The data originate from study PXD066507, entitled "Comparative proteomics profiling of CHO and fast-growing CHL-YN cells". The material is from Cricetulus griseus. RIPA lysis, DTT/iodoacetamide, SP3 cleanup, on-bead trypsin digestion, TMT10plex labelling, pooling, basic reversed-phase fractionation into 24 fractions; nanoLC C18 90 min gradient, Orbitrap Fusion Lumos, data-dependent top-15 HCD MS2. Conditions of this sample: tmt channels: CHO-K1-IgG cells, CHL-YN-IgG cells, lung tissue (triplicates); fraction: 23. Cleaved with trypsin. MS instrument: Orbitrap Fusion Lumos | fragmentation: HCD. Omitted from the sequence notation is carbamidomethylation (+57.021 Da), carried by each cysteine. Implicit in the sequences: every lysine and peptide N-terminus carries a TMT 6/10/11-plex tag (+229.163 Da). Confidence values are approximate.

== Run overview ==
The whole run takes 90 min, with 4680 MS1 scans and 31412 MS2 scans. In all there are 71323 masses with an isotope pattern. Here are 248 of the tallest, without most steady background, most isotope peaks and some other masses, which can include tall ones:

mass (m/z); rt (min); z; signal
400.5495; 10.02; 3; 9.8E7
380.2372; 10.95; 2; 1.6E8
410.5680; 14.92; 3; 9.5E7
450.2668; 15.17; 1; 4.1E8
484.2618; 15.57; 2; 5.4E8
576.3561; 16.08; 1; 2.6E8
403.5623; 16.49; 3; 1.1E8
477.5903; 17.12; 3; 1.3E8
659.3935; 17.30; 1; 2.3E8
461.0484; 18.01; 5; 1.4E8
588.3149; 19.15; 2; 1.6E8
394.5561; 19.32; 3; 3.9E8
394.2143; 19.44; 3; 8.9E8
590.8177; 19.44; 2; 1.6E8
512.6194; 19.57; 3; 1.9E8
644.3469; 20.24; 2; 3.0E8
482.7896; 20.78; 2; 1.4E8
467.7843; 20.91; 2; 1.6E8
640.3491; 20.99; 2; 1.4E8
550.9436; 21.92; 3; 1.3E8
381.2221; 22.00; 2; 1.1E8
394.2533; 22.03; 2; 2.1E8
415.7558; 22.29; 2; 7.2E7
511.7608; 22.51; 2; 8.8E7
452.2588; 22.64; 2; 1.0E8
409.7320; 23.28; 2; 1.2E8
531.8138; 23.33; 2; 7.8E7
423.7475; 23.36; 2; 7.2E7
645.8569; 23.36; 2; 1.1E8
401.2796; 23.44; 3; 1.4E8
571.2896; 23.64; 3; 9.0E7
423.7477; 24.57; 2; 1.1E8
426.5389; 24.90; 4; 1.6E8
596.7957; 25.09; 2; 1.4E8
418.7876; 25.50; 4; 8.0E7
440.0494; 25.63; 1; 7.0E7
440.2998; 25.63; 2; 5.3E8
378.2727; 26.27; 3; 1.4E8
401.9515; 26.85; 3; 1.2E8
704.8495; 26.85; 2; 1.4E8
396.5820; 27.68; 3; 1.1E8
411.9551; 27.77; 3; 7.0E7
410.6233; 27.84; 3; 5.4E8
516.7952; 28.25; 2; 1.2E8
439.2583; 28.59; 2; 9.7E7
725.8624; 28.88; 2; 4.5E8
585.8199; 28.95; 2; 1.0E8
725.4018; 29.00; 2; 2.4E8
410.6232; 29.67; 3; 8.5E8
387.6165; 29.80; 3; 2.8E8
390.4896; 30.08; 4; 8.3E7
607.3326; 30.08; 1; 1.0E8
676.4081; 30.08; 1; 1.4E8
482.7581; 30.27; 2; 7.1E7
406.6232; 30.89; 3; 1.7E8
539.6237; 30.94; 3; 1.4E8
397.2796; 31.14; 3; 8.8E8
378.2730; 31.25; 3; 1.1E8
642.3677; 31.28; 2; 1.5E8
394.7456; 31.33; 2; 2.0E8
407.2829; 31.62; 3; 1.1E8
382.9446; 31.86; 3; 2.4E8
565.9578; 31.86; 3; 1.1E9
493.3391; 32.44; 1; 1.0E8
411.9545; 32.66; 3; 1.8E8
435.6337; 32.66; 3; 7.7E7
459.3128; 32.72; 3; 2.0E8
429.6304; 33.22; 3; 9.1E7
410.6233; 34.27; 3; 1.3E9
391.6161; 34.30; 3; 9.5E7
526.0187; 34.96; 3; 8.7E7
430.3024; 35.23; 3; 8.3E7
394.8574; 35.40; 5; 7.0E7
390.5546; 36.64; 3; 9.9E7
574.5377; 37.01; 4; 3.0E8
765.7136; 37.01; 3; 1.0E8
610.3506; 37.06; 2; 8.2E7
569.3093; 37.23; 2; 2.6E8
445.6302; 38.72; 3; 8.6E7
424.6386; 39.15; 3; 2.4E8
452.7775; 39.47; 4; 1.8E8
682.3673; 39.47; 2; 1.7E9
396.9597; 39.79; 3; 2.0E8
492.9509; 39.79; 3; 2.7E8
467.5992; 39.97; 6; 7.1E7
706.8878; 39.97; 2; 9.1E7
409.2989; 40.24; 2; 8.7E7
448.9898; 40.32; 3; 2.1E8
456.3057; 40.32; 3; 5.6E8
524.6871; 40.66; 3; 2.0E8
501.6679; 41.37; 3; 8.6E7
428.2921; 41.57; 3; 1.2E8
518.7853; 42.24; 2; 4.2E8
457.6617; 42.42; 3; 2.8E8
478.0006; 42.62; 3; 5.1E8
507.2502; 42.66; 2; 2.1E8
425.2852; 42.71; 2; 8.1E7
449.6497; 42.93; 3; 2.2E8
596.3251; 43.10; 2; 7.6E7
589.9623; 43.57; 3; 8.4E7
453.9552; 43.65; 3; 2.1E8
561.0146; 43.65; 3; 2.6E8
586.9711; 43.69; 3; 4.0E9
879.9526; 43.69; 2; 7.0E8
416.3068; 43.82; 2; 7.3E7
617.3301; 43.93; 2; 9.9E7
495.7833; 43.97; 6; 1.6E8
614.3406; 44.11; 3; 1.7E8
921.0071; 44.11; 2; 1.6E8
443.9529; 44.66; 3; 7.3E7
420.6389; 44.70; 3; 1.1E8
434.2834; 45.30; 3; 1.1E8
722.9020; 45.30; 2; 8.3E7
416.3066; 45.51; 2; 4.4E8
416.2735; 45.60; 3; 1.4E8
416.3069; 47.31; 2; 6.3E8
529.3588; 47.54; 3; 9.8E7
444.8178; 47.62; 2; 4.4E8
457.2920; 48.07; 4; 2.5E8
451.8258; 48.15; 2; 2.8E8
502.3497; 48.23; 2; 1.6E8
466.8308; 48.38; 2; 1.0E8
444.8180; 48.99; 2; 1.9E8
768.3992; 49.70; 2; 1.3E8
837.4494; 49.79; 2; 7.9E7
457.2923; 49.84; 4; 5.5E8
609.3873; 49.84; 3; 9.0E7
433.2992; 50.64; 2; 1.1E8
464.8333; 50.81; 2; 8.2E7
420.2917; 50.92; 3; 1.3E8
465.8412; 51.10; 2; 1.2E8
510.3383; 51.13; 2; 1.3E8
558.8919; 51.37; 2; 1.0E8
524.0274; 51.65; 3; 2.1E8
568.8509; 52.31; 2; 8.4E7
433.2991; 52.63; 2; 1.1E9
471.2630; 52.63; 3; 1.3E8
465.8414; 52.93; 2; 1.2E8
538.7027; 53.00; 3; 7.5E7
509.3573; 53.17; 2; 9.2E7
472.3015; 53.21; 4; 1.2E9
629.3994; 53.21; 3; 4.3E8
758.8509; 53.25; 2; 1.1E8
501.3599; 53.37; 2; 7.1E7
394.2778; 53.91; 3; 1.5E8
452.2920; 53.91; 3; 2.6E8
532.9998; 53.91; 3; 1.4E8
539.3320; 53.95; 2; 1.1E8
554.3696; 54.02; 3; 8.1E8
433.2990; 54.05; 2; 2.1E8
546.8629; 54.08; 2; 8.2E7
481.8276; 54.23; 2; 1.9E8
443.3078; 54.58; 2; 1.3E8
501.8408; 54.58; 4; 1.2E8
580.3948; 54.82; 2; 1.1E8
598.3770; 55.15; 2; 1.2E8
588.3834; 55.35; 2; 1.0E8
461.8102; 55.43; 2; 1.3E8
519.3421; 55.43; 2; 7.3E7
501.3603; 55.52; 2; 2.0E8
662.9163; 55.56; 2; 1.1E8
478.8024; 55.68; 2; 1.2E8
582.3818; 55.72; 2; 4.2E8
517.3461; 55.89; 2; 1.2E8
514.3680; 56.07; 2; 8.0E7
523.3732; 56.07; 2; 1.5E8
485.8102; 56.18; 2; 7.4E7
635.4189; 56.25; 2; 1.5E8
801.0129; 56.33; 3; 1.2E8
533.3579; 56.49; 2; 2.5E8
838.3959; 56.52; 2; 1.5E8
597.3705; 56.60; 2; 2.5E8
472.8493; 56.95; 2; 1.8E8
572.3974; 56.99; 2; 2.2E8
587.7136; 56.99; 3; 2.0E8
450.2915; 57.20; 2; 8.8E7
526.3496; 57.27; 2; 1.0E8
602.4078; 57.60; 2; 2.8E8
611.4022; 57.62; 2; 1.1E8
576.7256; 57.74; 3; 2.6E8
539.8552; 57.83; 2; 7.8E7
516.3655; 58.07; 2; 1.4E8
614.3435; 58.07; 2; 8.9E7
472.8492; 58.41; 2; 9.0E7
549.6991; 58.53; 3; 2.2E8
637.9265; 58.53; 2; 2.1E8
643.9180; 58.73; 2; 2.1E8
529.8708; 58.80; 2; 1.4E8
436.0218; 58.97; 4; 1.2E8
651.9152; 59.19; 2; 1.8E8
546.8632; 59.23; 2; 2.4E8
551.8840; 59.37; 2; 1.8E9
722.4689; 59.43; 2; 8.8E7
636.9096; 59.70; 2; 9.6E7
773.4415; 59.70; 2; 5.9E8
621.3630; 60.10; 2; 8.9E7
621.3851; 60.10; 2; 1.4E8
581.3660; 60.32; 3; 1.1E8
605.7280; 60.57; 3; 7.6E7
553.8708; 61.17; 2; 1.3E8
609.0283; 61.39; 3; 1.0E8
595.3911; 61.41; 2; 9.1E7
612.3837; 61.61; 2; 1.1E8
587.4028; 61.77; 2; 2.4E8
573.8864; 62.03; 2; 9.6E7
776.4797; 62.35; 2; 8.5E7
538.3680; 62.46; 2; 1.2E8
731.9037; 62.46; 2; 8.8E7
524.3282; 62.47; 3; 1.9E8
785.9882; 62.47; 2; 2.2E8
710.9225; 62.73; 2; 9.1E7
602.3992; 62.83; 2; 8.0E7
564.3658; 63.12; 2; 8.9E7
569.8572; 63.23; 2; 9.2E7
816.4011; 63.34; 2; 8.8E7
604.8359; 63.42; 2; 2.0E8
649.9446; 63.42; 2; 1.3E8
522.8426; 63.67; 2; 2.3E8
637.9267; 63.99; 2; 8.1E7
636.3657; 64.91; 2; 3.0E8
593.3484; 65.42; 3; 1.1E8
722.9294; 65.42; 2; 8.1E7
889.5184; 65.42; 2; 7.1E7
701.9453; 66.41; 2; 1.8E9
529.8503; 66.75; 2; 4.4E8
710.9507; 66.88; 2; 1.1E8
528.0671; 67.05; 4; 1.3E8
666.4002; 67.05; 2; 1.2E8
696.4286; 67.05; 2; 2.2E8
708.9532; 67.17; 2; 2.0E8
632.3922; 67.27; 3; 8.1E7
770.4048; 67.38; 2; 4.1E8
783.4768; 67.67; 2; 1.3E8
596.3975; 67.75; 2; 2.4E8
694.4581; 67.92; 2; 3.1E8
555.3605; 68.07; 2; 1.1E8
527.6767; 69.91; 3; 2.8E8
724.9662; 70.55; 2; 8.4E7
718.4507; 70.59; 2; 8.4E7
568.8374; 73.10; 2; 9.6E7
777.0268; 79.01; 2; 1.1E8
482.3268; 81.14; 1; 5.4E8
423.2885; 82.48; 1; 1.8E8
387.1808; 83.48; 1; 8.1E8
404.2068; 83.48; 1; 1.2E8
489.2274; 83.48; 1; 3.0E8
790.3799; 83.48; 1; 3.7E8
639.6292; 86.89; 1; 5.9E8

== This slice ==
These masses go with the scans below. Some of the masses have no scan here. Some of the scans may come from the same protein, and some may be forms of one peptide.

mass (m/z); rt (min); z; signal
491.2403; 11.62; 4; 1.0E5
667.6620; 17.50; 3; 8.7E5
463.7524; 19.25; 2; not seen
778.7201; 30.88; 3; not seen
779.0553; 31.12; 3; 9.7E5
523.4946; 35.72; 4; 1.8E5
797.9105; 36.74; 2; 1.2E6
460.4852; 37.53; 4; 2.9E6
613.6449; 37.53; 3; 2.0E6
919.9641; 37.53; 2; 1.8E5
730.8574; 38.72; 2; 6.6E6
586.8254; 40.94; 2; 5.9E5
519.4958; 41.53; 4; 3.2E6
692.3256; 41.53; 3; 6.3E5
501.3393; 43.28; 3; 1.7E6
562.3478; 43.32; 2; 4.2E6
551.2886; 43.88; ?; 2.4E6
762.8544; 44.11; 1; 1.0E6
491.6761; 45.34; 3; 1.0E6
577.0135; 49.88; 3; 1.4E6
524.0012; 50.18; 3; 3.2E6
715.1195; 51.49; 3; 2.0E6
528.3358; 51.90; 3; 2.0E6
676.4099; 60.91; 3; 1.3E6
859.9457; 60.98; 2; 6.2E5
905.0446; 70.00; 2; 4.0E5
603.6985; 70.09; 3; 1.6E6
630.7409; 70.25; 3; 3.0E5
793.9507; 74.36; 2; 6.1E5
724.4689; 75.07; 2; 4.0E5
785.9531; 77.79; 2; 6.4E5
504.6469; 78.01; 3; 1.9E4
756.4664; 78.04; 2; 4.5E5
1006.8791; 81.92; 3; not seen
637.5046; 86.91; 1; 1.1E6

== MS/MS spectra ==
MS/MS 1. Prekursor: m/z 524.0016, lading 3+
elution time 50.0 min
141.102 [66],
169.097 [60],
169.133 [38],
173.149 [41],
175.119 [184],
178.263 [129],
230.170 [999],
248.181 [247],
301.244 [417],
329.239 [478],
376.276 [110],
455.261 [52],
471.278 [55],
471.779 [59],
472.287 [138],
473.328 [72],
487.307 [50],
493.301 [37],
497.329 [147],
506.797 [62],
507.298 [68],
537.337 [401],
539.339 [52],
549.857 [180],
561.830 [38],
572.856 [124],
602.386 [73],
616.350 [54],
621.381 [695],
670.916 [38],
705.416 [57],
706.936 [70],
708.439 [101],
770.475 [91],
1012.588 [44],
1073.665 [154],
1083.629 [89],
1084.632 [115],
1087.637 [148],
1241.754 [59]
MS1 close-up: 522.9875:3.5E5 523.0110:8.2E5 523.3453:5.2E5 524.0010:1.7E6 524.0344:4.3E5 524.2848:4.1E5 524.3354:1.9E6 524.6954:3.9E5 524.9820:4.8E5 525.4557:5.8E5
Marked peaks: y1 +R 175.119; y4 +PVT 472.287; y7 +PFK 1073.665; y7^2 537.337; y8^2 +A 572.856; y9 +P 1241.754; y9^2 621.381; b1 +V 329.239; b3 +PA 497.329; b6^2 +PFK 549.857; y4-17 455.261; a1 301.244; int(PA-28) 141.102; int(PA) 169.097; int(PFK) 602.386; int(PAPFK) 770.475; whole tag 230.170
Possible peptides:
#1 VPAPFKPVTR, almost certain

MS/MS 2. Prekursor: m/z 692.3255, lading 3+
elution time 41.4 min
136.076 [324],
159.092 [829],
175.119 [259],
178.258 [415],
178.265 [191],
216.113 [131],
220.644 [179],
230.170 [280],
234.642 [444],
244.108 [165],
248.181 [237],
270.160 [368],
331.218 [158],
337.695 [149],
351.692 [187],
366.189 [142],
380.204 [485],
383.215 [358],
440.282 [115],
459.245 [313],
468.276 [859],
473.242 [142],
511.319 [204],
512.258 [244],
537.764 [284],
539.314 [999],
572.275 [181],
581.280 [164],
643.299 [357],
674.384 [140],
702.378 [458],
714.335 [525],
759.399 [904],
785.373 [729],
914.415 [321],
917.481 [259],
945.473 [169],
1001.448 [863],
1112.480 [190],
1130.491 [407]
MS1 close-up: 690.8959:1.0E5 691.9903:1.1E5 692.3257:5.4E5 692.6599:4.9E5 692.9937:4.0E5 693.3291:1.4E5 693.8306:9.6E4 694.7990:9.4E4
Marked peaks: y1 +R 175.119; y3 +HA 383.215; y4 +E 512.258; y5 +M 643.299; y6 +A 714.335; y7 +A 785.373; y8 +E 914.415; y9 +S 1001.448; y10 +E 1130.491; b1 +T 331.218; b2 +H 468.276; b2^2 234.642; b3 +A 539.314; b3^2 270.160; b4 +Y 702.378; b4^2 351.692; b5 +G 759.399; b5^2 380.204; b6 +W 945.473; b6^2 473.242; b7^2 +E 537.764; b8^2 +S 581.280; y3-17 366.189; y10-18 1112.480; b8-18^2 572.275; a2 440.282; a3 511.319; a4 674.384; a6 917.481; int(GW-28) 216.113; int(GW) 244.108; Imm-Y 136.076; Imm-W 159.092; whole tag 230.170
Possible peptides:
#1 THAYGWESEAAMEHAR, almost certain

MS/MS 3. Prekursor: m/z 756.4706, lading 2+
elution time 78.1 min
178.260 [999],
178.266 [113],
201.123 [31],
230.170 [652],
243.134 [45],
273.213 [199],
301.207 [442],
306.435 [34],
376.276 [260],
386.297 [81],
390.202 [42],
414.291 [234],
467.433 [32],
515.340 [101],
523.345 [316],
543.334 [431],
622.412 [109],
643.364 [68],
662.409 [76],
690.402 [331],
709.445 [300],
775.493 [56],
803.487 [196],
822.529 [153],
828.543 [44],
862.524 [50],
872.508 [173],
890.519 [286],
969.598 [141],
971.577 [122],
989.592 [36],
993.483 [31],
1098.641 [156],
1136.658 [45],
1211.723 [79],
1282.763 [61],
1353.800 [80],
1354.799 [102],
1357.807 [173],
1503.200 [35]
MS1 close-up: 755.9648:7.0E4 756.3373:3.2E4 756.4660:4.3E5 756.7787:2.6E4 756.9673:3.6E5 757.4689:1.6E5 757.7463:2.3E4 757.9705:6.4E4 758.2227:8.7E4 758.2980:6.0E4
Marked peaks: y1 +K 376.276; y2 +F 523.345; y3 +V 622.412; y4 +S 709.445; y5 +L 822.529; y6 +F 969.598; y7 +E 1098.641; y8 +I 1211.723; b1 +A 301.207; b2 +I 414.291; b3 +E 543.334; b4 +F 690.402; b5 +L 803.487; b6 +S 890.519; b7 +V 989.592; b8 +F 1136.658; b6-18 872.508; b7-18 971.577; a1 273.213; a2 386.297; a3 515.340; a4 662.409; a5 775.493; a6 862.524; int(LS) 201.123; int(IE) 243.134; int(IEF) 390.202; whole tag 230.170
Possible peptides:
#1 AIEFLSVFK, highly likely

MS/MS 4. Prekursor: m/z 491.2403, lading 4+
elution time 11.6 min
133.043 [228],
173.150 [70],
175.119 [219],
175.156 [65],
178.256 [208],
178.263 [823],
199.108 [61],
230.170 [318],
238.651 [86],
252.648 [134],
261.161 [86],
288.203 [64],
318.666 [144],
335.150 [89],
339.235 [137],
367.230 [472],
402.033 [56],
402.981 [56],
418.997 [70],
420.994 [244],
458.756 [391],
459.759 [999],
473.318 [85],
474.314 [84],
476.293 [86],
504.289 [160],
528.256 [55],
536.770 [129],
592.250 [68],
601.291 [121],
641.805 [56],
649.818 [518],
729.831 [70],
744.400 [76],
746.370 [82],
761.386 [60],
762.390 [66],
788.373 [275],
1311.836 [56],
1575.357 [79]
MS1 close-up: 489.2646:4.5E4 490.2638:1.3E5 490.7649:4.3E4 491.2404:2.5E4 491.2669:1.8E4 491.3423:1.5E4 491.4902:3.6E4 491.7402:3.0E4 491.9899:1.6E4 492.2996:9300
Marked peaks: y1 +R 175.119; y2 +C 335.150; y4 +QE 592.250; y6 +PV 788.373; y8^2 +QR 536.770; y9^2 +E 601.291; y10^2 +P 649.818; y11^2 +C 729.831; b1 +H 367.230; b2 +H 504.289; b2^2 252.648; y8-17^2 528.256; a1 339.235; a2 476.293; Imm-C(cam) 133.043; whole tag 230.170
Possible peptides:
#1 HHCPEQRPVQECR, almost certain

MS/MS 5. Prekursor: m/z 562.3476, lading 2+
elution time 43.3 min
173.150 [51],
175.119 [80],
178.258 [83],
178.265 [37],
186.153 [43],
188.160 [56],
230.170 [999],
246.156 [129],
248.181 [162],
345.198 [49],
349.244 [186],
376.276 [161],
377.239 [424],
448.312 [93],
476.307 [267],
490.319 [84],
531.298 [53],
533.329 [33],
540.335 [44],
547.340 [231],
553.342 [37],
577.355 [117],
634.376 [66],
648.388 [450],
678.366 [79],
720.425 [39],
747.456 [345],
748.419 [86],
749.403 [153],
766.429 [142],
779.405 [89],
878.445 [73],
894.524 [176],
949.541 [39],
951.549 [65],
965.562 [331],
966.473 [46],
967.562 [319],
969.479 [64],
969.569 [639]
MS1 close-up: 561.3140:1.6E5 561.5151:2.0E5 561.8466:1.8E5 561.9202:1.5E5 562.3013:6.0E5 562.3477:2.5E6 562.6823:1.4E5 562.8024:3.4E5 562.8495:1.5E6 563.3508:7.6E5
Marked peaks: y1 +K 376.276; y4 +SGG 577.355; y6 +LG 747.456; b1 +F 377.239; b2 +L 490.319; b3 +G 547.340; b4 +S 634.376; b6 +GG 748.419; a1 349.244; a6 720.425; p-18^2 553.342; whole tag 230.170
Possible peptides:
#1 FLGSGGK, highly likely

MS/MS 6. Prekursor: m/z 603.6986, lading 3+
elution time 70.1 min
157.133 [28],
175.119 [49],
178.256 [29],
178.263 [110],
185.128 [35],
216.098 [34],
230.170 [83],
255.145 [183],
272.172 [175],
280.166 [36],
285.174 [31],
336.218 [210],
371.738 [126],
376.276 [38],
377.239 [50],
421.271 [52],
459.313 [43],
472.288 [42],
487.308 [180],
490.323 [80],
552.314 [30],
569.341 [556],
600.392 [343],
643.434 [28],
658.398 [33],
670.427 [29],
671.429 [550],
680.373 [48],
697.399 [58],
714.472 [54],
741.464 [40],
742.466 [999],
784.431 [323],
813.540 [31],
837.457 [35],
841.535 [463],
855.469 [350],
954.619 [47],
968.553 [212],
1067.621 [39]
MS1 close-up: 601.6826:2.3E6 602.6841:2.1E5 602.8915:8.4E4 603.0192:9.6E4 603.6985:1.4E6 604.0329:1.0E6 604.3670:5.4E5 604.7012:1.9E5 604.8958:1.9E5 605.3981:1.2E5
Marked peaks: y1 +R 175.119; y2 +P 272.172; y4 +SI 472.288; y5 +P 569.341; y5^2 285.174; y6 +Q 697.399; y7 +S 784.431; y8 +A 855.469; y9 +L 968.553; y10 +V 1067.621; b3 +TGV 487.308; b4 +L 600.392; b5 +A 671.429; b6 +A 742.466; b7 +V 841.535; b8 +L 954.619; y2-17 255.145; y5-17 552.314; y6-17 680.373; y8-18 837.457; a3 459.313; a5 643.434; a6 714.472; a7 813.540; int(LA-28) 157.133; int(LA) 185.128; int(SQ) 216.098; whole tag 230.170
Possible peptides:
#1 TGVLAAVLASQPSIPR, almost certain

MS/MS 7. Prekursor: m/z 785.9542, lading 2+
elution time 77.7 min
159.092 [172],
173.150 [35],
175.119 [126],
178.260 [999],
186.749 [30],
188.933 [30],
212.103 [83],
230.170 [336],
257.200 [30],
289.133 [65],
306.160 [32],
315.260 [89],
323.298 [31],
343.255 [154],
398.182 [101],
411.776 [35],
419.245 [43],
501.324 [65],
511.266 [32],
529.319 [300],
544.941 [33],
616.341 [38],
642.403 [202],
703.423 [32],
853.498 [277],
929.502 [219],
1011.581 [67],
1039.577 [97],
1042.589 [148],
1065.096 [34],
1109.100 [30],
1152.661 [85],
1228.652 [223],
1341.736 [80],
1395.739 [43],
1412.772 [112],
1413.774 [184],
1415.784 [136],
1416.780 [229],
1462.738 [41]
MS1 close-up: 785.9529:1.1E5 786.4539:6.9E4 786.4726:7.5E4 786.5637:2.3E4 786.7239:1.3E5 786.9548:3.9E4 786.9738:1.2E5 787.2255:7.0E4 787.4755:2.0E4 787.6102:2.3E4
Marked peaks: y1 +R 175.119; y2 +M 306.160; y3 +L 419.245; y7 929.502; y8 +L 1042.589; y10 +GE 1228.652; b1 +L 343.255; b3 +GE 529.319; b4 +L 642.403; b6 +PN 853.498; b7 +W 1039.577; b8 +I 1152.661; y2-17 289.133; a1 315.260; a3 501.324; a7 1011.581; int(PN) 212.103; int(PNW) 398.182; int(LPNW) 511.266; Imm-W 159.092; whole tag 230.170
Possible peptides:
#1 LGELPNWILMR, almost certain

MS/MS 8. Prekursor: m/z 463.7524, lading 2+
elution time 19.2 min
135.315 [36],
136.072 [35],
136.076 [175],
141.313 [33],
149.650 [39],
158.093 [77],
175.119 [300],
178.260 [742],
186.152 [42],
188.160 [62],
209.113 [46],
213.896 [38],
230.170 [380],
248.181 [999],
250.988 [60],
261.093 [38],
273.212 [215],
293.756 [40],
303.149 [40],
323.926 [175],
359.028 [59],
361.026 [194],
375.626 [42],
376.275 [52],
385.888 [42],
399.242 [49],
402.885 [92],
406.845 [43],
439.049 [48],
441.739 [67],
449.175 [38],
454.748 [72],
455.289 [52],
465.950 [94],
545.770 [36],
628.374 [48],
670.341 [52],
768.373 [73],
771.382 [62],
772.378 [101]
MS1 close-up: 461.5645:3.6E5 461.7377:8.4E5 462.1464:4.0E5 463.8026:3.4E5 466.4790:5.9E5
Marked peaks: no assignments
Possible peptides: none found

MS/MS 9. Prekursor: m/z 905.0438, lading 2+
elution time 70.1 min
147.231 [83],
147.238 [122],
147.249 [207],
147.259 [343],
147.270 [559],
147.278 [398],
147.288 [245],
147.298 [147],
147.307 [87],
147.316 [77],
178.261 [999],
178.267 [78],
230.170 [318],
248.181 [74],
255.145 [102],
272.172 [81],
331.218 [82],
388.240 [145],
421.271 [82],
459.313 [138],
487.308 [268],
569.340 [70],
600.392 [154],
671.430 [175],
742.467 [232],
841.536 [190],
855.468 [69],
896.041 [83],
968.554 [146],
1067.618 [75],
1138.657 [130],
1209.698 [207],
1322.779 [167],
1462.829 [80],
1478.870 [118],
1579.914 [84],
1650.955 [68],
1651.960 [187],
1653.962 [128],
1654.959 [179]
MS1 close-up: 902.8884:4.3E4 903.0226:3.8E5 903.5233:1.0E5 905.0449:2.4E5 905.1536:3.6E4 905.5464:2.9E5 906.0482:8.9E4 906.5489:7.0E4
Same neutral mass as scan 6, at another charge and at about the same time. The peaks in common include that scan's b5, b6, b7, y2, y5, y8, y9 and y10.
Marked peaks: y2 +PR 272.172; y5 +PSI 569.340; y8 +ASQ 855.468; y9 +L 968.554; y10 +V 1067.618; y11 +A 1138.657; y12 +A 1209.698; y13 +L 1322.779; y15 +GV 1478.870; b1 +T 331.218; b2 +G 388.240; b3 +V 487.308; b4 +L 600.392; b5 +A 671.430; b6 +A 742.467; b7 +V 841.536; y2-17 255.145; a3 459.313; p-18^2 896.041; whole tag 230.170
Possible peptides:
#1 TGVLAAVLASQPSIPR, almost certain

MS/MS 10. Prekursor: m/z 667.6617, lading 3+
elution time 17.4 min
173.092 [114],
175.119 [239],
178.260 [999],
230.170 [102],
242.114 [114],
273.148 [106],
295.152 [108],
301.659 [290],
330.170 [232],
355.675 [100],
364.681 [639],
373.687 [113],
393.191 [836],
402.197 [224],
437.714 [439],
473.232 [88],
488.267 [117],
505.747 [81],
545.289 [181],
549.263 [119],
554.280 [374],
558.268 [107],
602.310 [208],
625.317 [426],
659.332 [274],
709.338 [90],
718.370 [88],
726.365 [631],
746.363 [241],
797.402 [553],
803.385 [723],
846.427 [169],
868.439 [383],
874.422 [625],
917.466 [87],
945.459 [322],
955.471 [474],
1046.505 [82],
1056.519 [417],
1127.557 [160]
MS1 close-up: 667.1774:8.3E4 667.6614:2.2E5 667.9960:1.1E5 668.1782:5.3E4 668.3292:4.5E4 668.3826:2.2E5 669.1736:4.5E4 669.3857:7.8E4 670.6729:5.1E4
Marked peaks: y1 +R 175.119; y5 554.280; y6 +A 625.317; y7 +T 726.365; y8 +A 797.402; y9 +A 868.439; y10 +S 955.471; y11 +T 1056.519; y12 +A 1127.557; b4 488.267; b5 +G 545.289; b6 +G 602.310; b7 +G 659.332; b8 +S 746.363; b9 +G 803.385; b10 +A 874.422; b11 +A 945.459; b12 +T 1046.505; y2-17 295.152; y7-17 709.338; a8 718.370; a10 846.427; a11 917.466; int(AT) 173.092; whole tag 230.170
Possible peptides:
#1 SGGGGGGSGAATSAATAGGQHR, almost certain

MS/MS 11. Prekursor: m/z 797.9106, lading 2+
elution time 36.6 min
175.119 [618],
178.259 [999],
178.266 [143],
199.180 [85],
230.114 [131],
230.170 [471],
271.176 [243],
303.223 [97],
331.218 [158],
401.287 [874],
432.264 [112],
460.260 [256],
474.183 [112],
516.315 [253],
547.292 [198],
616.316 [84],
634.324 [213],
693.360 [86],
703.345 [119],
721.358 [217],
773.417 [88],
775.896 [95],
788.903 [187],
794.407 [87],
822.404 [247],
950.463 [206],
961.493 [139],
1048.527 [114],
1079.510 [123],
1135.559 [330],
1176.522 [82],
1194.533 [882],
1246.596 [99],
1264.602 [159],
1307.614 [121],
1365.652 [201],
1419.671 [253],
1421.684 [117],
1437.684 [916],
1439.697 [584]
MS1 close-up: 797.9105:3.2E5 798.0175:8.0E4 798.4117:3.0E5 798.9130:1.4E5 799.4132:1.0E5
Marked peaks: y1 +R 175.119; y3 +II 401.287; y4 +D 516.315; y6 +QE 773.417; y8 +ST 961.493; y9 +S 1048.527; y10 +S 1135.559; y11 +E 1264.602; b1 +T 331.218; b2 +E 460.260; b3 +S 547.292; b4 +S 634.324; b5 +S 721.358; b6 +T 822.404; b7 +Q 950.463; b8 +E 1079.510; b9 +D 1194.533; b10 +I 1307.614; y2-17 271.176; y11-18 1246.596; b4-18 616.316; b5-18 703.345; b9-18 1176.522; a1 303.223; a2 432.264; a5 693.360; a6 794.407; p-18^2 788.903; int(TQ) 230.114; int(TQED) 474.183; whole tag 230.170
Possible peptides:
#1 TESSSTQEDIIR, almost certain

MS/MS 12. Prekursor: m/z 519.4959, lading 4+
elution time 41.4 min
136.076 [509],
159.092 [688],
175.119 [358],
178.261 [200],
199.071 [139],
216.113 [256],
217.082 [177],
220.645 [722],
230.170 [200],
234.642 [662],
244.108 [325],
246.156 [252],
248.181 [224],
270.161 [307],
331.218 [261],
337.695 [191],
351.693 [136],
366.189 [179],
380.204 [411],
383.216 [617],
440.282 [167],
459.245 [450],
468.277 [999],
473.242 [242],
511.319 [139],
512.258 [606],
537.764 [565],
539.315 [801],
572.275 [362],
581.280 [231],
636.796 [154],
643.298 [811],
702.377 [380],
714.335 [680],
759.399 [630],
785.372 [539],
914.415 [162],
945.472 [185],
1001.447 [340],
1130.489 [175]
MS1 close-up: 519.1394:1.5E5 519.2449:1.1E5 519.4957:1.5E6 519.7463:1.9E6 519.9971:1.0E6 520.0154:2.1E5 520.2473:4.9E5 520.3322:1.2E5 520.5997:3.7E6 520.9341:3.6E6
The same neutral mass as scan 2, at another charge and at about the same time. Shared peaks include scan 2's y3, y4, y5, y6, y7, y8, y9 and y10.
Marked peaks: y1 +R 175.119; y2 +A 246.156; y3 +H 383.216; y4 +E 512.258; y5 +M 643.298; y6 +A 714.335; y7 +A 785.372; y8 +E 914.415; y9 +S 1001.447; y10 +E 1130.489; b1 +T 331.218; b2 +H 468.277; b2^2 234.642; b3 +A 539.315; b3^2 270.161; b4 +Y 702.377; b4^2 351.693; b5 +G 759.399; b5^2 380.204; b6 +W 945.472; b6^2 473.242; b7^2 +E 537.764; b8^2 +S 581.280; y3-17 366.189; b8-18^2 572.275; b9-18^2 636.796; a2 440.282; a3 511.319; int(ES-18) 199.071; int(GW-28) 216.113; int(ES) 217.082; int(GW) 244.108; Imm-Y 136.076; Imm-W 159.092; whole tag 230.170
Possible peptides:
#1 THAYGWESEAAMEHAR, almost certain

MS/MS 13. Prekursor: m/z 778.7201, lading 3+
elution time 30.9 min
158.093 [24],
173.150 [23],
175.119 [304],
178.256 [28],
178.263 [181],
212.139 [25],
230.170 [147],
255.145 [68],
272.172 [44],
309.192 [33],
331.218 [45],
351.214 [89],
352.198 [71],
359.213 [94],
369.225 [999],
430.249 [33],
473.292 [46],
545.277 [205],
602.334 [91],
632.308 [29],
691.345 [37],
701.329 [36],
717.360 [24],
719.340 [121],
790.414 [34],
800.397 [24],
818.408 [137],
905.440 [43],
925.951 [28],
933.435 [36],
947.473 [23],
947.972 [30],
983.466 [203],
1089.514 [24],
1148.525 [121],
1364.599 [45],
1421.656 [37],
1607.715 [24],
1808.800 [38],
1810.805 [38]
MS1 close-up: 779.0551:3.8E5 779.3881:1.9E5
Marked peaks: y1 +R 175.119; y2 +P 272.172; y3 +P 369.225; b1 +E 359.213; b2 +A 430.249; b3 +D 545.277; b4 +S 632.308; b5 +S 719.340; b6 +V 818.408; b7 +S 905.440; b9 +QD 1148.525; b11 +TD 1364.599; b13^2 +EK 925.951; b14^2 +D 983.466; y1-17 158.093; y2-17 255.145; y3-18 351.214; y3-17 352.198; b5-18 701.329; b6-18 800.397; a1 331.218; a5 691.345; a6 790.414; int(KD) 473.292; int(DEK) 602.334; int(DEKD) 717.360; whole tag 230.170
Possible peptides:
#1 EADSSVSQDTDEKDPPR, almost certain

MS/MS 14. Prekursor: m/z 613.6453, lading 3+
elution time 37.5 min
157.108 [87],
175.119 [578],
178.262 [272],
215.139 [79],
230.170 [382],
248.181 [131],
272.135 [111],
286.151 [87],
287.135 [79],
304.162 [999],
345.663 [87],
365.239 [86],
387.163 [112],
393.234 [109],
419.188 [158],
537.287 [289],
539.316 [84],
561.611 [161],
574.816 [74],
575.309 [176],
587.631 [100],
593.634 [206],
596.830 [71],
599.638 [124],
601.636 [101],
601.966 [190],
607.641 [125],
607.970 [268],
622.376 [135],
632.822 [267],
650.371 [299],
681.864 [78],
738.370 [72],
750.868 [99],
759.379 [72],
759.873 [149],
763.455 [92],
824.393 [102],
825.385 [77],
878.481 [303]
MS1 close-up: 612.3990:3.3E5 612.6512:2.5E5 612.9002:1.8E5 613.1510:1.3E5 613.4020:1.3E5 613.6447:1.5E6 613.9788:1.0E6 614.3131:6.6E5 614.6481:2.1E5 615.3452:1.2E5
Marked peaks: y1 +R 175.119; y2 +E 304.162; y3 +D 419.188; y5^2 +DR 345.663; b1 +Y 393.234; b3 +GS 537.287; b4 +I 650.371; b5 +I 763.455; b6 +D 878.481; b8^2 +RD 575.309; b9^2 +D 632.822; y1-18 157.108; y2-18 286.151; y2-17 287.135; b11-18^2 759.379; b11-17^2 759.873; b12-17^2 824.393; a1 365.239; a4 622.376; p-18^3 607.641; p-17^3 607.970; int(DR) 272.135; int(DRD) 387.163; whole tag 230.170
Possible peptides:
#1 YGSIIDRDDRDER, almost certain

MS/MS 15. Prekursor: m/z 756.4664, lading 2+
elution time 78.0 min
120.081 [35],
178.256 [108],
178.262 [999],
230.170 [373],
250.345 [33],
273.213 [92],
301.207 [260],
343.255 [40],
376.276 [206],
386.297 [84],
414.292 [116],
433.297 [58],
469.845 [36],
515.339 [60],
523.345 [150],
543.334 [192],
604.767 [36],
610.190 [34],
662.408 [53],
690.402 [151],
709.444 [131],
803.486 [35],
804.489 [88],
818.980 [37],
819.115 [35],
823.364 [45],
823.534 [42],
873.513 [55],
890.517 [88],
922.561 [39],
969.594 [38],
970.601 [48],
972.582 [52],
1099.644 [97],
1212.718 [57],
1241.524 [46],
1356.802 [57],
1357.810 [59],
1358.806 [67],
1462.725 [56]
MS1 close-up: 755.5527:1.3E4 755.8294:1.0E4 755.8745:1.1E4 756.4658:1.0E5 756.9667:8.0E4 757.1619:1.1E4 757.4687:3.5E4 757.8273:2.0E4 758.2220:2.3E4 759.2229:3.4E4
The same precursor as scan 3 and at about the same time. Shared peaks include scan 3's b3, b4, b5, b6, y1, y2, y4 and y6.
Marked peaks: y1 +K 376.276; y2 +F 523.345; y4 +SV 709.444; y6 +FL 969.594; b1 +A 301.207; b2 +I 414.292; b3 +E 543.334; b4 +F 690.402; b5 +L 803.486; b6 +S 890.517; a1 273.213; a2 386.297; a3 515.339; a4 662.408; Imm-F 120.081; whole tag 230.170
Possible peptides:
#1 AIEFLSVFK, almost certain

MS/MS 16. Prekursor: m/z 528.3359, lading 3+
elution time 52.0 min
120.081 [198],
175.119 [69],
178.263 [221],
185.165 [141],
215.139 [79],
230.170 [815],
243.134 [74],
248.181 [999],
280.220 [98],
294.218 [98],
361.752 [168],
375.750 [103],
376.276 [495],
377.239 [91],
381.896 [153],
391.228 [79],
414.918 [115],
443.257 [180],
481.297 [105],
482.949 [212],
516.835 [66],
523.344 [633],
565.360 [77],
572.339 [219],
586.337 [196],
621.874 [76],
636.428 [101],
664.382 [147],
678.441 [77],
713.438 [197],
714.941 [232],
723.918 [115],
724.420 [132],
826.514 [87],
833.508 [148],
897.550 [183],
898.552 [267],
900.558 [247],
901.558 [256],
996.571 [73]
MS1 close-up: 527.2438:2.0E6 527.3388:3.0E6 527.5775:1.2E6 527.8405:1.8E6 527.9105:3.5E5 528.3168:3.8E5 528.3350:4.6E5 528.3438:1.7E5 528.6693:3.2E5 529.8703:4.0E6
Marked peaks: y1 +K 376.276; y2 +F 523.344; y5 +PNV 833.508; y6 +Y 996.571; b1^2 +K 294.218; b2^2 +Y 375.750; b4^2 +PN 481.297; Imm-F 120.081; whole tag 230.170
Possible peptides:
#1 KYPNVFK, almost certain

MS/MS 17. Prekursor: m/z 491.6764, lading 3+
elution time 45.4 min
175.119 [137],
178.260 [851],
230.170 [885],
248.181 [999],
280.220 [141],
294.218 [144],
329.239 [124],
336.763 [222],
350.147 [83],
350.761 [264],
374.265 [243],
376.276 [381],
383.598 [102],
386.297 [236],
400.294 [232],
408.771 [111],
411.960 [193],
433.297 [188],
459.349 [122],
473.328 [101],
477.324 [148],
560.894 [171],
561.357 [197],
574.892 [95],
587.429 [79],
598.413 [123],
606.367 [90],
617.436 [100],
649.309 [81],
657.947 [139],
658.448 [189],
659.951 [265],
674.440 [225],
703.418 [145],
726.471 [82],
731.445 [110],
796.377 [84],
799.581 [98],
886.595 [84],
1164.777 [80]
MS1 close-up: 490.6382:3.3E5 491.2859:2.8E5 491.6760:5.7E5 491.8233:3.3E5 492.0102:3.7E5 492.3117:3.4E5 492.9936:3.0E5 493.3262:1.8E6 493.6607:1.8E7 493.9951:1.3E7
Marked peaks: y1 +K 376.276; y2 +G 433.297; y3 +Q 561.357; y4 +I 674.440; y6 +LV 886.595; b1 +K 587.429; b1^2 294.218; b2^2 +L 350.761; b3 +V 799.581; b3^2 400.294; whole tag 230.170
Possible peptides:
#1 KLVIQGK, highly likely

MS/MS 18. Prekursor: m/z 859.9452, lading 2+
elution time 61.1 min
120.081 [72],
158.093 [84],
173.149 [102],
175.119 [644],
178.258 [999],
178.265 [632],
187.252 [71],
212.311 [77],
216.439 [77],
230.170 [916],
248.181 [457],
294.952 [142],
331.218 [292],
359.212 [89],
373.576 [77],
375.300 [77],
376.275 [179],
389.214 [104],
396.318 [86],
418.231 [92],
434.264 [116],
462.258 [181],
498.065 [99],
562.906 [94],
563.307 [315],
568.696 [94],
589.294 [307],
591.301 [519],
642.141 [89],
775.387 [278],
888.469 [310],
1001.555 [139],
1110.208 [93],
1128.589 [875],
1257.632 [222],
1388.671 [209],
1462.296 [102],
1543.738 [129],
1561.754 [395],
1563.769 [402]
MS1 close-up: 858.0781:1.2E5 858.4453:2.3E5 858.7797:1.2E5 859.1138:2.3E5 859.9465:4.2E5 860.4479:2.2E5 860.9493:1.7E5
Marked peaks: y1 +R 175.119; y3 +VD 389.214; y5 +AE 589.294; y10 1128.589; y11 +E 1257.632; y12 +M 1388.671; b1 +T 331.218; b2 +M 462.258; b3 +E 591.301; b5 +PS 775.387; b6 +L 888.469; b7 +L 1001.555; y1-17 158.093; a2 434.264; a3 563.307; whole tag 230.170
Possible peptides:
#1 TMEPSLLEAEVDR, almost certain

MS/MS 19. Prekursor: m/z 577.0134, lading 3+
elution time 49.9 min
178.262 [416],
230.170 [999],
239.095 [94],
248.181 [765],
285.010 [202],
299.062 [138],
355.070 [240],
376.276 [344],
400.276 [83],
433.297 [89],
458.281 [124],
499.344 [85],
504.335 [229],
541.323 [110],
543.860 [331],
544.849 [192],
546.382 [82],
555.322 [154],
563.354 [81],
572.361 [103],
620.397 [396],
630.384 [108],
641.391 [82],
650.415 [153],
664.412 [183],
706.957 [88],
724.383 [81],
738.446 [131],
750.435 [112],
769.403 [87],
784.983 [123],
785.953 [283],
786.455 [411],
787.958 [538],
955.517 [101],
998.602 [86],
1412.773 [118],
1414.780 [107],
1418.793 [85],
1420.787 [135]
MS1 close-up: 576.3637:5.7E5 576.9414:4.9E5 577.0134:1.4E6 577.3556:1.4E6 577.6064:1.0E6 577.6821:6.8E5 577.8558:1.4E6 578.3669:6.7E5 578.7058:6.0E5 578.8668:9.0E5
Marked peaks: y1 +K 376.276; y3 +PF 620.397; b7^2 555.322; whole tag 230.170
Possible peptides:
#1 GSSSGFKPFK, about even
Likely co-fragmented peptide: GLVMVKPGSIQPHQK (4+), giving b2 400.276; b3 499.344; y2 504.335; b4 630.384; y3 641.391; y4 738.446

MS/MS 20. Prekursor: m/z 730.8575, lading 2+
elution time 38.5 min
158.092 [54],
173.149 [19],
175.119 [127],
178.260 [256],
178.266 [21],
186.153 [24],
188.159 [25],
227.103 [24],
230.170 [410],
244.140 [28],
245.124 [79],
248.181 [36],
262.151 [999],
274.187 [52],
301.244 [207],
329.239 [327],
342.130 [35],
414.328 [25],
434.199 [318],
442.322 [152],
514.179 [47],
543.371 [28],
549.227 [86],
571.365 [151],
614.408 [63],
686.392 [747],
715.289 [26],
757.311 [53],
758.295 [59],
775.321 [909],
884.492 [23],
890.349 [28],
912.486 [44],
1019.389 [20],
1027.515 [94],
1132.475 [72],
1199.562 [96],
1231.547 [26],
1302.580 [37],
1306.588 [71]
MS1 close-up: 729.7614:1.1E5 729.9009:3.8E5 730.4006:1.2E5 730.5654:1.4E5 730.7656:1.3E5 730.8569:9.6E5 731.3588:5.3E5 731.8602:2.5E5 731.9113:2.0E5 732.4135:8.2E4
Marked peaks: y1 +R 175.119; y2 +S 262.151; y4 +GD 434.199; y5 +D 549.227; y7 +PE 775.321; y8 +D 890.349; y9 +E 1019.389; y10 +I 1132.475; b1 +V 329.239; b2 +I 442.322; b3 +E 571.365; b4 +D 686.392; b6 +PE 912.486; b7 +D 1027.515; b9 +GD 1199.562; y1-17 158.092; y2-18 244.140; y2-17 245.124; y7-18 757.311; y7-17 758.295; a1 301.244; a2 414.328; a3 543.371; a6 884.492; int(PE) 227.103; int(EDP) 342.130; int(PEDGD) 514.179; whole tag 230.170
Possible peptides:
#1 VIEDPEDGDSR, almost certain

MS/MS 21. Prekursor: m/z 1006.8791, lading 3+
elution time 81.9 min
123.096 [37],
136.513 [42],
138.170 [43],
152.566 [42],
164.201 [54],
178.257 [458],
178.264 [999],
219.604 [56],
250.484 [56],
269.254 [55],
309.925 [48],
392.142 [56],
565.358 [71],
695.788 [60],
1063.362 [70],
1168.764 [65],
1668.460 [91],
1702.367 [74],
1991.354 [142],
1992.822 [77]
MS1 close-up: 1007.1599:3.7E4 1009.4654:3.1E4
Marked peaks: no assignments
Possible peptides: unassigned

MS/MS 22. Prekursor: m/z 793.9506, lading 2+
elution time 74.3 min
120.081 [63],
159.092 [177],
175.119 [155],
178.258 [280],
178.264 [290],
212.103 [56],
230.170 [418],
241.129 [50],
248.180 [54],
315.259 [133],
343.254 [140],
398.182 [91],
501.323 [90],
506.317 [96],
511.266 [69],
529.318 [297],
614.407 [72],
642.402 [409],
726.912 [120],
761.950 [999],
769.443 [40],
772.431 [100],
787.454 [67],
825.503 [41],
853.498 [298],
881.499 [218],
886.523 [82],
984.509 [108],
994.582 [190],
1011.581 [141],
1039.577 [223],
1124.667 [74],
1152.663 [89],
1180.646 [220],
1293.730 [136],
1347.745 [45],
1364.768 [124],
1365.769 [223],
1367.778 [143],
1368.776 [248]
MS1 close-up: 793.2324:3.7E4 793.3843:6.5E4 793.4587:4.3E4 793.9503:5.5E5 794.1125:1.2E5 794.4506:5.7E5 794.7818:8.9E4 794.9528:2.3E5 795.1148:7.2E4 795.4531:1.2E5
Compared with scan 7, the neutral mass is about 15.99 Da heavier. Recurring here: scan 7's b1, b3, b4, b6, b7, b8 and y1.
Marked peaks: y1 +R 175.119; b1 +L 343.254; b3 +GE 529.318; b4 +L 642.402; b6 +PN 853.498; b7 +W 1039.577; b8 +I 1152.663; y7-64 881.499; y8-64 994.582; y10-64 1180.646; a1 315.259; a3 501.323; a4 614.407; a6 825.503; a7 1011.581; a8 1124.667; p-64^2 761.950; int(PNW) 398.182; int(LPNW) 511.266; Imm-W 159.092; whole tag 230.170
Possible peptides:
#1 LGELPNWILM[+15.9949]R, almost certain

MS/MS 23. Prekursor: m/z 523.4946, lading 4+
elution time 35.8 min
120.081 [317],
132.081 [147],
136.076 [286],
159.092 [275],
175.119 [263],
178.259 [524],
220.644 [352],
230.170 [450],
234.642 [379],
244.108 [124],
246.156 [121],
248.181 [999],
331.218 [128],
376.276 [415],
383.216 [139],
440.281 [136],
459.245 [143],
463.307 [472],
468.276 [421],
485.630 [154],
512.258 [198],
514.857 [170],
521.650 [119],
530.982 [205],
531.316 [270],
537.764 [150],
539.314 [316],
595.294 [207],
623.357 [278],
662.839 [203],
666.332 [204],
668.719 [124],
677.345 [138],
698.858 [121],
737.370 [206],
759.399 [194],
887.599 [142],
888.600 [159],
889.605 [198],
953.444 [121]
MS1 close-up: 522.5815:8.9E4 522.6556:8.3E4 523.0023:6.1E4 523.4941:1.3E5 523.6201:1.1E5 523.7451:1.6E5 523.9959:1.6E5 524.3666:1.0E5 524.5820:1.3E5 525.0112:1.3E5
Relative to scan 2, the neutral mass is about 15.99 Da heavier. Shared peaks include that scan's b2, b2^2, b3, b5, b7^2, y1, y3 and y4.
Marked peaks: y1 +R 175.119; y2 +A 246.156; y3 +H 383.216; y4 +E 512.258; b1 +T 331.218; b2 +H 468.276; b2^2 234.642; b3 +A 539.314; b5 +YG 759.399; b7^2 +WE 537.764; y5-64 595.294; y6-64 666.332; y7-64 737.370; y9-64 953.444; a2 440.281; Imm-Y 136.076; Imm-W 159.092; whole tag 230.170
Possible peptides:
#1 THAYGWESEAAM[+15.9949]EHAR, almost certain

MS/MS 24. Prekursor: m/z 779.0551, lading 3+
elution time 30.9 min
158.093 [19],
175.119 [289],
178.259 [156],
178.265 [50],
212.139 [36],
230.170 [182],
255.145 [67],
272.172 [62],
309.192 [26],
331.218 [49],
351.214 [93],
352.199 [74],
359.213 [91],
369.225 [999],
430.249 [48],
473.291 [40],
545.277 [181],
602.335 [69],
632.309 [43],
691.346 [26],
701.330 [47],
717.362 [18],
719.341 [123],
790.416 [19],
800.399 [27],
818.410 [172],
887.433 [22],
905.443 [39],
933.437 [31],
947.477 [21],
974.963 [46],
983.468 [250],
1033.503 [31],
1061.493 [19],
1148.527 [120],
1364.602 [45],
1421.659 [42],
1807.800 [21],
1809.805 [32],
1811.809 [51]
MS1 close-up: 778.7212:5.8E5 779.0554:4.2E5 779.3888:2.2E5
Marked peaks: y1 +R 175.119; y2 +P 272.172; y3 +P 369.225; b1 +E 359.213; b2 +A 430.249; b3 +D 545.277; b4 +S 632.309; b5 +S 719.341; b6 +V 818.410; b7 +S 905.443; b8 +Q 1033.503; b9 +D 1148.527; b11 +TD 1364.602; b14^2 +EKD 983.468; y1-17 158.093; y2-17 255.145; y3-18 351.214; y3-17 352.199; b5-18 701.330; b6-18 800.399; b7-18 887.433; b14-17^2 974.963; a1 331.218; a5 691.346; a6 790.416; int(KD) 473.291; int(DEK) 602.335; int(DEKD) 717.362; whole tag 230.170
Possible peptides:
#1 EADSSVSQDTDEKDPPR picked at isotope +1, almost certain

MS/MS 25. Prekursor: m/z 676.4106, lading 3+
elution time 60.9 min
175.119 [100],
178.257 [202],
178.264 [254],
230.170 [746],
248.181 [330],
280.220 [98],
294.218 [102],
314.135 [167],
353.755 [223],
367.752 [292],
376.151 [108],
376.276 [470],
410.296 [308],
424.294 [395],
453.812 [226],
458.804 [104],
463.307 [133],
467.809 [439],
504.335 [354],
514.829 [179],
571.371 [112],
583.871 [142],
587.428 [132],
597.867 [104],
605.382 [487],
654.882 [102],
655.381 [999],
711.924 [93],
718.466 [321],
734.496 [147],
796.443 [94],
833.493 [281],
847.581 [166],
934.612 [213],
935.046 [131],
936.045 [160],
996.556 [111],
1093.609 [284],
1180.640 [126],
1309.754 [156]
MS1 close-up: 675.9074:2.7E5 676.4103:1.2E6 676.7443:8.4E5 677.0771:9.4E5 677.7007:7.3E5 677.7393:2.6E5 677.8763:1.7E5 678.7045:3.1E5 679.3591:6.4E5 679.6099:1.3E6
Marked peaks: y1 +K 376.276; y2 +Q 504.335; y3 +T 605.382; y4 +L 718.466; y5 +D 833.493; y6 +Y 996.556; y7 +P 1093.609; y8 +S 1180.640; b1 +K 587.428; b1^2 294.218; b2 +F 734.496; b2^2 367.752; b3 +L 847.581; b3^2 424.294; b4 +S 934.612; b4^2 467.809; b6^2 +PY 597.867; b7 +D 1309.754; b7^2 655.381; b8^2 +L 711.924; b4-18^2 458.804; int(PYD) 376.151; whole tag 230.170
Possible peptides:
#1 KFLSPYDLTQK, almost certain

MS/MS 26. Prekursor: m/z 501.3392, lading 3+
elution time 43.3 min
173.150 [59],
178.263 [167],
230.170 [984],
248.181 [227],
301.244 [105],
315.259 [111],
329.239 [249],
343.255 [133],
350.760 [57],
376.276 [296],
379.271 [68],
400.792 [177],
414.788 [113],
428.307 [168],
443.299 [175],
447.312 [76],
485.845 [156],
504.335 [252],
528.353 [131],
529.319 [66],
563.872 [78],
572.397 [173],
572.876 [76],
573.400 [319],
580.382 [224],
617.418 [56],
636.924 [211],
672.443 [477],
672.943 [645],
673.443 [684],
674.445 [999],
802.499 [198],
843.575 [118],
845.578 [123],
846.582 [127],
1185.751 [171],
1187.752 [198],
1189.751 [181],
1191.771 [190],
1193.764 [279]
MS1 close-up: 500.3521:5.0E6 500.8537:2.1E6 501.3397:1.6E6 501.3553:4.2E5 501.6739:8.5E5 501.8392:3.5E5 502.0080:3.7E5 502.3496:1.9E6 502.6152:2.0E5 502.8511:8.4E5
Marked peaks: y1 +K 376.276; y2 +A 447.312; y3 +G 504.335; y4 +L 617.418; y5 +G 674.445; y7 +GA 802.499; y8^2 +K 580.382; b1 +L 343.255; b2^2 +K 350.760; b3^2 +G 379.271; b4^2 +A 414.788; b5^2 +G 443.299; b7^2 +LG 528.353; b8^2 +A 563.872; a1 315.259; whole tag 230.170
Possible peptides:
#1 LKGAGLGAK, almost certain

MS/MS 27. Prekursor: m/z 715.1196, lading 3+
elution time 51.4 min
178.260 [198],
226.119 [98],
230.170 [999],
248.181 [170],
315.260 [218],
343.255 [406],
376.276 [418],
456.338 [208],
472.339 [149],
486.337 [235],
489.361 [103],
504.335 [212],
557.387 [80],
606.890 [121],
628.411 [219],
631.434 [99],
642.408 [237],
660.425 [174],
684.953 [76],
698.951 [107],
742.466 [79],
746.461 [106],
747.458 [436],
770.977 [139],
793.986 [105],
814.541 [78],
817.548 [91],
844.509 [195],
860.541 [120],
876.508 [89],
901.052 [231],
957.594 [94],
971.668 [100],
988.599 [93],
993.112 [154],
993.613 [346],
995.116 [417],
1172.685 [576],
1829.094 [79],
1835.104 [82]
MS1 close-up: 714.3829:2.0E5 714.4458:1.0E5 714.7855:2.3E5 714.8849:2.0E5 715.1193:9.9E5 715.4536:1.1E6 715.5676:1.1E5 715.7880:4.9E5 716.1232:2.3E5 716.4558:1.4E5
Marked peaks: y1 +K 376.276; y2 +Q 504.335; y4 +GV 660.425; y5 +S 747.458; y6 +I 860.541; y8 +GA 988.599; y10 +PS 1172.685; y12^2 +GK 793.986; y13^2 +T 844.509; y14^2 +I 901.052; b1 +I 343.255; b2 +I 456.338; b3 +T 557.387; b5 +GK 971.668; b5^2 486.337; b8^2 +PSG 606.890; b9^2 +A 642.408; b10^2 +I 698.951; b11^2 +S 742.466; b12^2 +G 770.977; a1 315.260; whole tag 230.170
Possible peptides:
#1 IITGKPSGAISGVQK, almost certain

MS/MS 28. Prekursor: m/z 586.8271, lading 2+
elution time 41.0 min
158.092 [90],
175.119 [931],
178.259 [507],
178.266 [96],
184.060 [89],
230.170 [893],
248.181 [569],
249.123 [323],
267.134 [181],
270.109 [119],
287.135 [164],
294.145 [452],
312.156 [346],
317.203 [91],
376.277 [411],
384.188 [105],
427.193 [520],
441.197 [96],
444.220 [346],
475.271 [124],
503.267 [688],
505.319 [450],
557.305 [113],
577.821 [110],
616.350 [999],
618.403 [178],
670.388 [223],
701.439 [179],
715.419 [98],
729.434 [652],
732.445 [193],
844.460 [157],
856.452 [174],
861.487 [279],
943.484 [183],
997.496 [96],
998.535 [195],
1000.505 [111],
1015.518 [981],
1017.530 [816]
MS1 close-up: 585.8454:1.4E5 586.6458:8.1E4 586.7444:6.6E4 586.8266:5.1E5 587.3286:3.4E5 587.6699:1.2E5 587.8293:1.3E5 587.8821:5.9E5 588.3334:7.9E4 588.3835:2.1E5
Marked peaks: y1 +R 175.119; y4 +PGD 444.220; y5 +L 557.305; y6 +L 670.388; y8 +GE 856.452; b1 +S 317.203; b3 +GE 503.267; b4 +L 616.350; b5 +L 729.434; b8 +PGD 998.535; y1-17 158.092; y4-17 427.193; a3 475.271; a5 701.439; p-18^2 577.821; int(PGD) 270.109; whole tag 230.170
Possible peptides:
#1 SGELLPGDR, almost certain

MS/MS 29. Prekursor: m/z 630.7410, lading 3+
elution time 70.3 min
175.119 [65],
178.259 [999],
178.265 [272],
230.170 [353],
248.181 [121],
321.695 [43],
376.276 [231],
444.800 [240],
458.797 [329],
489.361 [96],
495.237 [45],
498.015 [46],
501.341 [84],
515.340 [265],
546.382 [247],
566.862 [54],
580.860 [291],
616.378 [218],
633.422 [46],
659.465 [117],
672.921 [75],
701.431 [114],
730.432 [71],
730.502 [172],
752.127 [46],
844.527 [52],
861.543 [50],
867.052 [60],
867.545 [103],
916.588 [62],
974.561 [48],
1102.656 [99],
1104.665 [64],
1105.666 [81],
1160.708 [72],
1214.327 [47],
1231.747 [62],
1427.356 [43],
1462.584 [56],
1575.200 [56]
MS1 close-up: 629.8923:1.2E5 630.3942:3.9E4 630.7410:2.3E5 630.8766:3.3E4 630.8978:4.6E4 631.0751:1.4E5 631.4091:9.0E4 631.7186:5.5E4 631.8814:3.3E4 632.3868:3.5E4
Marked peaks: y1 +K 376.276; y2 +L 489.361; y3 +G 546.382; y4 +L 659.465; y5 +A 730.502; y6 +M 861.543; b4 916.588; b4^2 458.797; b5^2 +L 515.340; b6 +M 1160.708; b6^2 580.860; b7 +A 1231.747; b7^2 616.378; b8^2 +L 672.921; b9^2 +G 701.431; whole tag 230.170
Possible peptides:
#1 LKSELMALGLK, almost certain

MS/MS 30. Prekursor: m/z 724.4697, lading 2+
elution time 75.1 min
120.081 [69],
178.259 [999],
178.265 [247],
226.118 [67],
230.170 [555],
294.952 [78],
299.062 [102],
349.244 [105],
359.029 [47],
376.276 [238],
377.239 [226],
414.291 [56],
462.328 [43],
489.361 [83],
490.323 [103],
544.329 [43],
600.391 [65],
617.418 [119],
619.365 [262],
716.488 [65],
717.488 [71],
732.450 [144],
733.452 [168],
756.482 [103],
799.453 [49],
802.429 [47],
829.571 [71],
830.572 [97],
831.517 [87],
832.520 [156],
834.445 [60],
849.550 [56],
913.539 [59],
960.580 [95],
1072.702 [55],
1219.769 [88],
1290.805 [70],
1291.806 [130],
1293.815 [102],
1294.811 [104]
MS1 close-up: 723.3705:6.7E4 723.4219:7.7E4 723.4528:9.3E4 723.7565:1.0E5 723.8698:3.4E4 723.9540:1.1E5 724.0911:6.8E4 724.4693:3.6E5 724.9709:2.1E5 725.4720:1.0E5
Marked peaks: y1 +K 376.276; y2 +L 489.361; y3 +Q 617.418; y4 +V 716.488; y5 +L 829.571; b1 +F 377.239; b2 +L 490.323; b3 +E 619.365; b4 +L 732.450; b5 +V 831.517; y3-17 600.391; a1 349.244; a2 462.328; Imm-F 120.081; whole tag 230.170
Possible peptides:
#1 FLELVQLK, almost certain

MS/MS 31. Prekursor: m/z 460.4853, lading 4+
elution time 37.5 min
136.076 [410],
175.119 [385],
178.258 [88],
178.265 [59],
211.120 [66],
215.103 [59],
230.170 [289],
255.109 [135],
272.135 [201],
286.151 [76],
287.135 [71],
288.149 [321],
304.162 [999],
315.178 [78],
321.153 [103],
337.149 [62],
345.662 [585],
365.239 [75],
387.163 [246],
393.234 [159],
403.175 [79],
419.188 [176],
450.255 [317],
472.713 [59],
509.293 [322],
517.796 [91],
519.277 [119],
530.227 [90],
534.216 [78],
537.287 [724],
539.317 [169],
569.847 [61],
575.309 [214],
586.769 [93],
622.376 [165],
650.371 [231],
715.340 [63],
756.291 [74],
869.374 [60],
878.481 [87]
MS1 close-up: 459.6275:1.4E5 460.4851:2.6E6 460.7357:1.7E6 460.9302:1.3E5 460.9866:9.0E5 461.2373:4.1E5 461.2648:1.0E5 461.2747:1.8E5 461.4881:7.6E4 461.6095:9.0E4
Same neutral mass as scan 14, in a different charge state and at about the same time. Recurring here: scan 14's b3, b4, b6, b8^2, y1, y2, y3 and y5^2.
Marked peaks: y1 +R 175.119; y2 +E 304.162; y3 +D 419.188; y4^2 +R 288.149; y5^2 +D 345.662; y6^2 +D 403.175; y7^3 +R 321.153; b1 +Y 393.234; b2 +G 450.255; b3 +S 537.287; b4 +I 650.371; b6 +ID 878.481; b7^2 +R 517.796; b8^2 +D 575.309; y2-18 286.151; y2-17 287.135; y5-17^2 337.149; y7-17^2 472.713; y8-17^2 530.227; y9-17^2 586.769; y12-17^2 715.340; b3-18 519.277; a1 365.239; a3 509.293; a4 622.376; int(DR) 272.135; int(DRD) 387.163; Imm-Y 136.076; whole tag 230.170
Possible peptides:
#1 YGSIIDRDDRDER, almost certain

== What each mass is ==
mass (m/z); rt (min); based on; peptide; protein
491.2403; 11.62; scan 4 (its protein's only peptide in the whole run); HHCPEQRPVQECR; Tor4a (rests on one peptide)
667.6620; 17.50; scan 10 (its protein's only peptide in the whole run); SGGGGGGSGAATSAATAGGQHR; Ifrd1 (rests on one peptide)
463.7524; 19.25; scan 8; no label; -
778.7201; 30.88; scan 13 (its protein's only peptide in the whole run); EADSSVSQDTDEKDPPR; Srek1 (rests on one peptide)
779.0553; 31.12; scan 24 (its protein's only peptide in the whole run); EADSSVSQDTDEKDPPR picked at isotope +1; Srek1 (rests on one peptide)
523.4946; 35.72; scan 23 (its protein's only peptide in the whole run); THAYGWESEAAM[+15.9949]EHAR; Nfs1 (rests on one peptide)
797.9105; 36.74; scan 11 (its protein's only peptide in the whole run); TESSSTQEDIIR; SH2 domain-containing protein 4A (A0A061IQG4) (rests on one peptide)
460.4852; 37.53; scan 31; YGSIIDRDDRDER; RNA-binding protein 10 (G3H8D3)
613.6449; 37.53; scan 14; YGSIIDRDDRDER; RNA-binding protein 10 (G3H8D3)
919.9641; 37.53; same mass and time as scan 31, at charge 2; YGSIIDRDDRDER; RNA-binding protein 10 (G3H8D3)
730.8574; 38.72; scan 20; VIEDPEDGDSR; Trmt5
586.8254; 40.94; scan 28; SGELLPGDR; Patj
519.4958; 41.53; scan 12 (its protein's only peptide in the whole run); THAYGWESEAAMEHAR; Nfs1 (rests on one peptide)
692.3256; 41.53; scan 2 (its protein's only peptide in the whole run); THAYGWESEAAMEHAR; Nfs1 (rests on one peptide)
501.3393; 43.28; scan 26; LKGAGLGAK; RNA-binding protein 10 (G3H8D3)
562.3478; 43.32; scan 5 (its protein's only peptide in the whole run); FLGSGGK; Procollagen-lysine,2-oxoglutarate 5-dioxygenase 1-like protein (A0A061IE62) (rests on one peptide)
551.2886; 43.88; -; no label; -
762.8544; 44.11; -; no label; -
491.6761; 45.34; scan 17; KLVIQGK; RNA-binding protein 10 (G3H8D3)
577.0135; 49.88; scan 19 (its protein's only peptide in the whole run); GSSSGFKPFK (uncertain); Sltm, if the peptide is right (rests on one peptide)
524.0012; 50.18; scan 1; VPAPFKPVTR; Mrpl16
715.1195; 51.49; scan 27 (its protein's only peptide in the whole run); IITGKPSGAISGVQK; Serine/threonine-protein kinase TBK1 (A0A8C2LUS8) (rests on one peptide)
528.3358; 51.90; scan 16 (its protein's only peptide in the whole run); KYPNVFK; Adenosylhomocysteinase (A0A061IMQ1) (rests on one peptide)
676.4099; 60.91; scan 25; KFLSPYDLTQK; Mrpl16
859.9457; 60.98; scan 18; TMEPSLLEAEVDR; Patj
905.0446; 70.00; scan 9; TGVLAAVLASQPSIPR; Reps1
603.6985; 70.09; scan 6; TGVLAAVLASQPSIPR; Reps1
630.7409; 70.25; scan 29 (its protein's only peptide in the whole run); LKSELMALGLK; Sde2 (rests on one peptide)
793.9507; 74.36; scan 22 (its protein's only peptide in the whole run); LGELPNWILM[+15.9949]R; Atp5mf (rests on one peptide)
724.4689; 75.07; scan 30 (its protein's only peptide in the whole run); FLELVQLK; Pik3r4 (rests on one peptide)
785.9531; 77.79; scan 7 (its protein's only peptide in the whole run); LGELPNWILMR; Atp5mf (rests on one peptide)
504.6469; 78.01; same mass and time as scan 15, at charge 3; AIEFLSVFK; Trmt5
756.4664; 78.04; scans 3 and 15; AIEFLSVFK; Trmt5
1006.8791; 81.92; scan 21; no label; -
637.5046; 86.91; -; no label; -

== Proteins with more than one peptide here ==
- Scans 1 and 25: 2 peptides of Large ribosomal subunit protein uL16m (Mrpl16, A0A8C2LCG2). These scans cover residues 124-133 and 228-238 of its 251 residues.
- Scans 3, 15 and 20: 2 peptides of tRNA (guanine(37)-N1)-methyltransferase (Trmt5, A0A8C2QKM2). These scans cover residues 124-134 and 390-398 of its 505 residues.
- Scans 14, 17, 26 and 31: 3 peptides of RNA-binding protein 10 (I79_006633, G3H8D3). These scans cover residues 464-476, 611-617 and 1170-1178 of its 1206 residues.
- Scans 18 and 28: 2 peptides of InaD-like protein (Patj, A0A9J7FFW9). These scans cover residues 652-664 and 729-737 of its 1908 residues.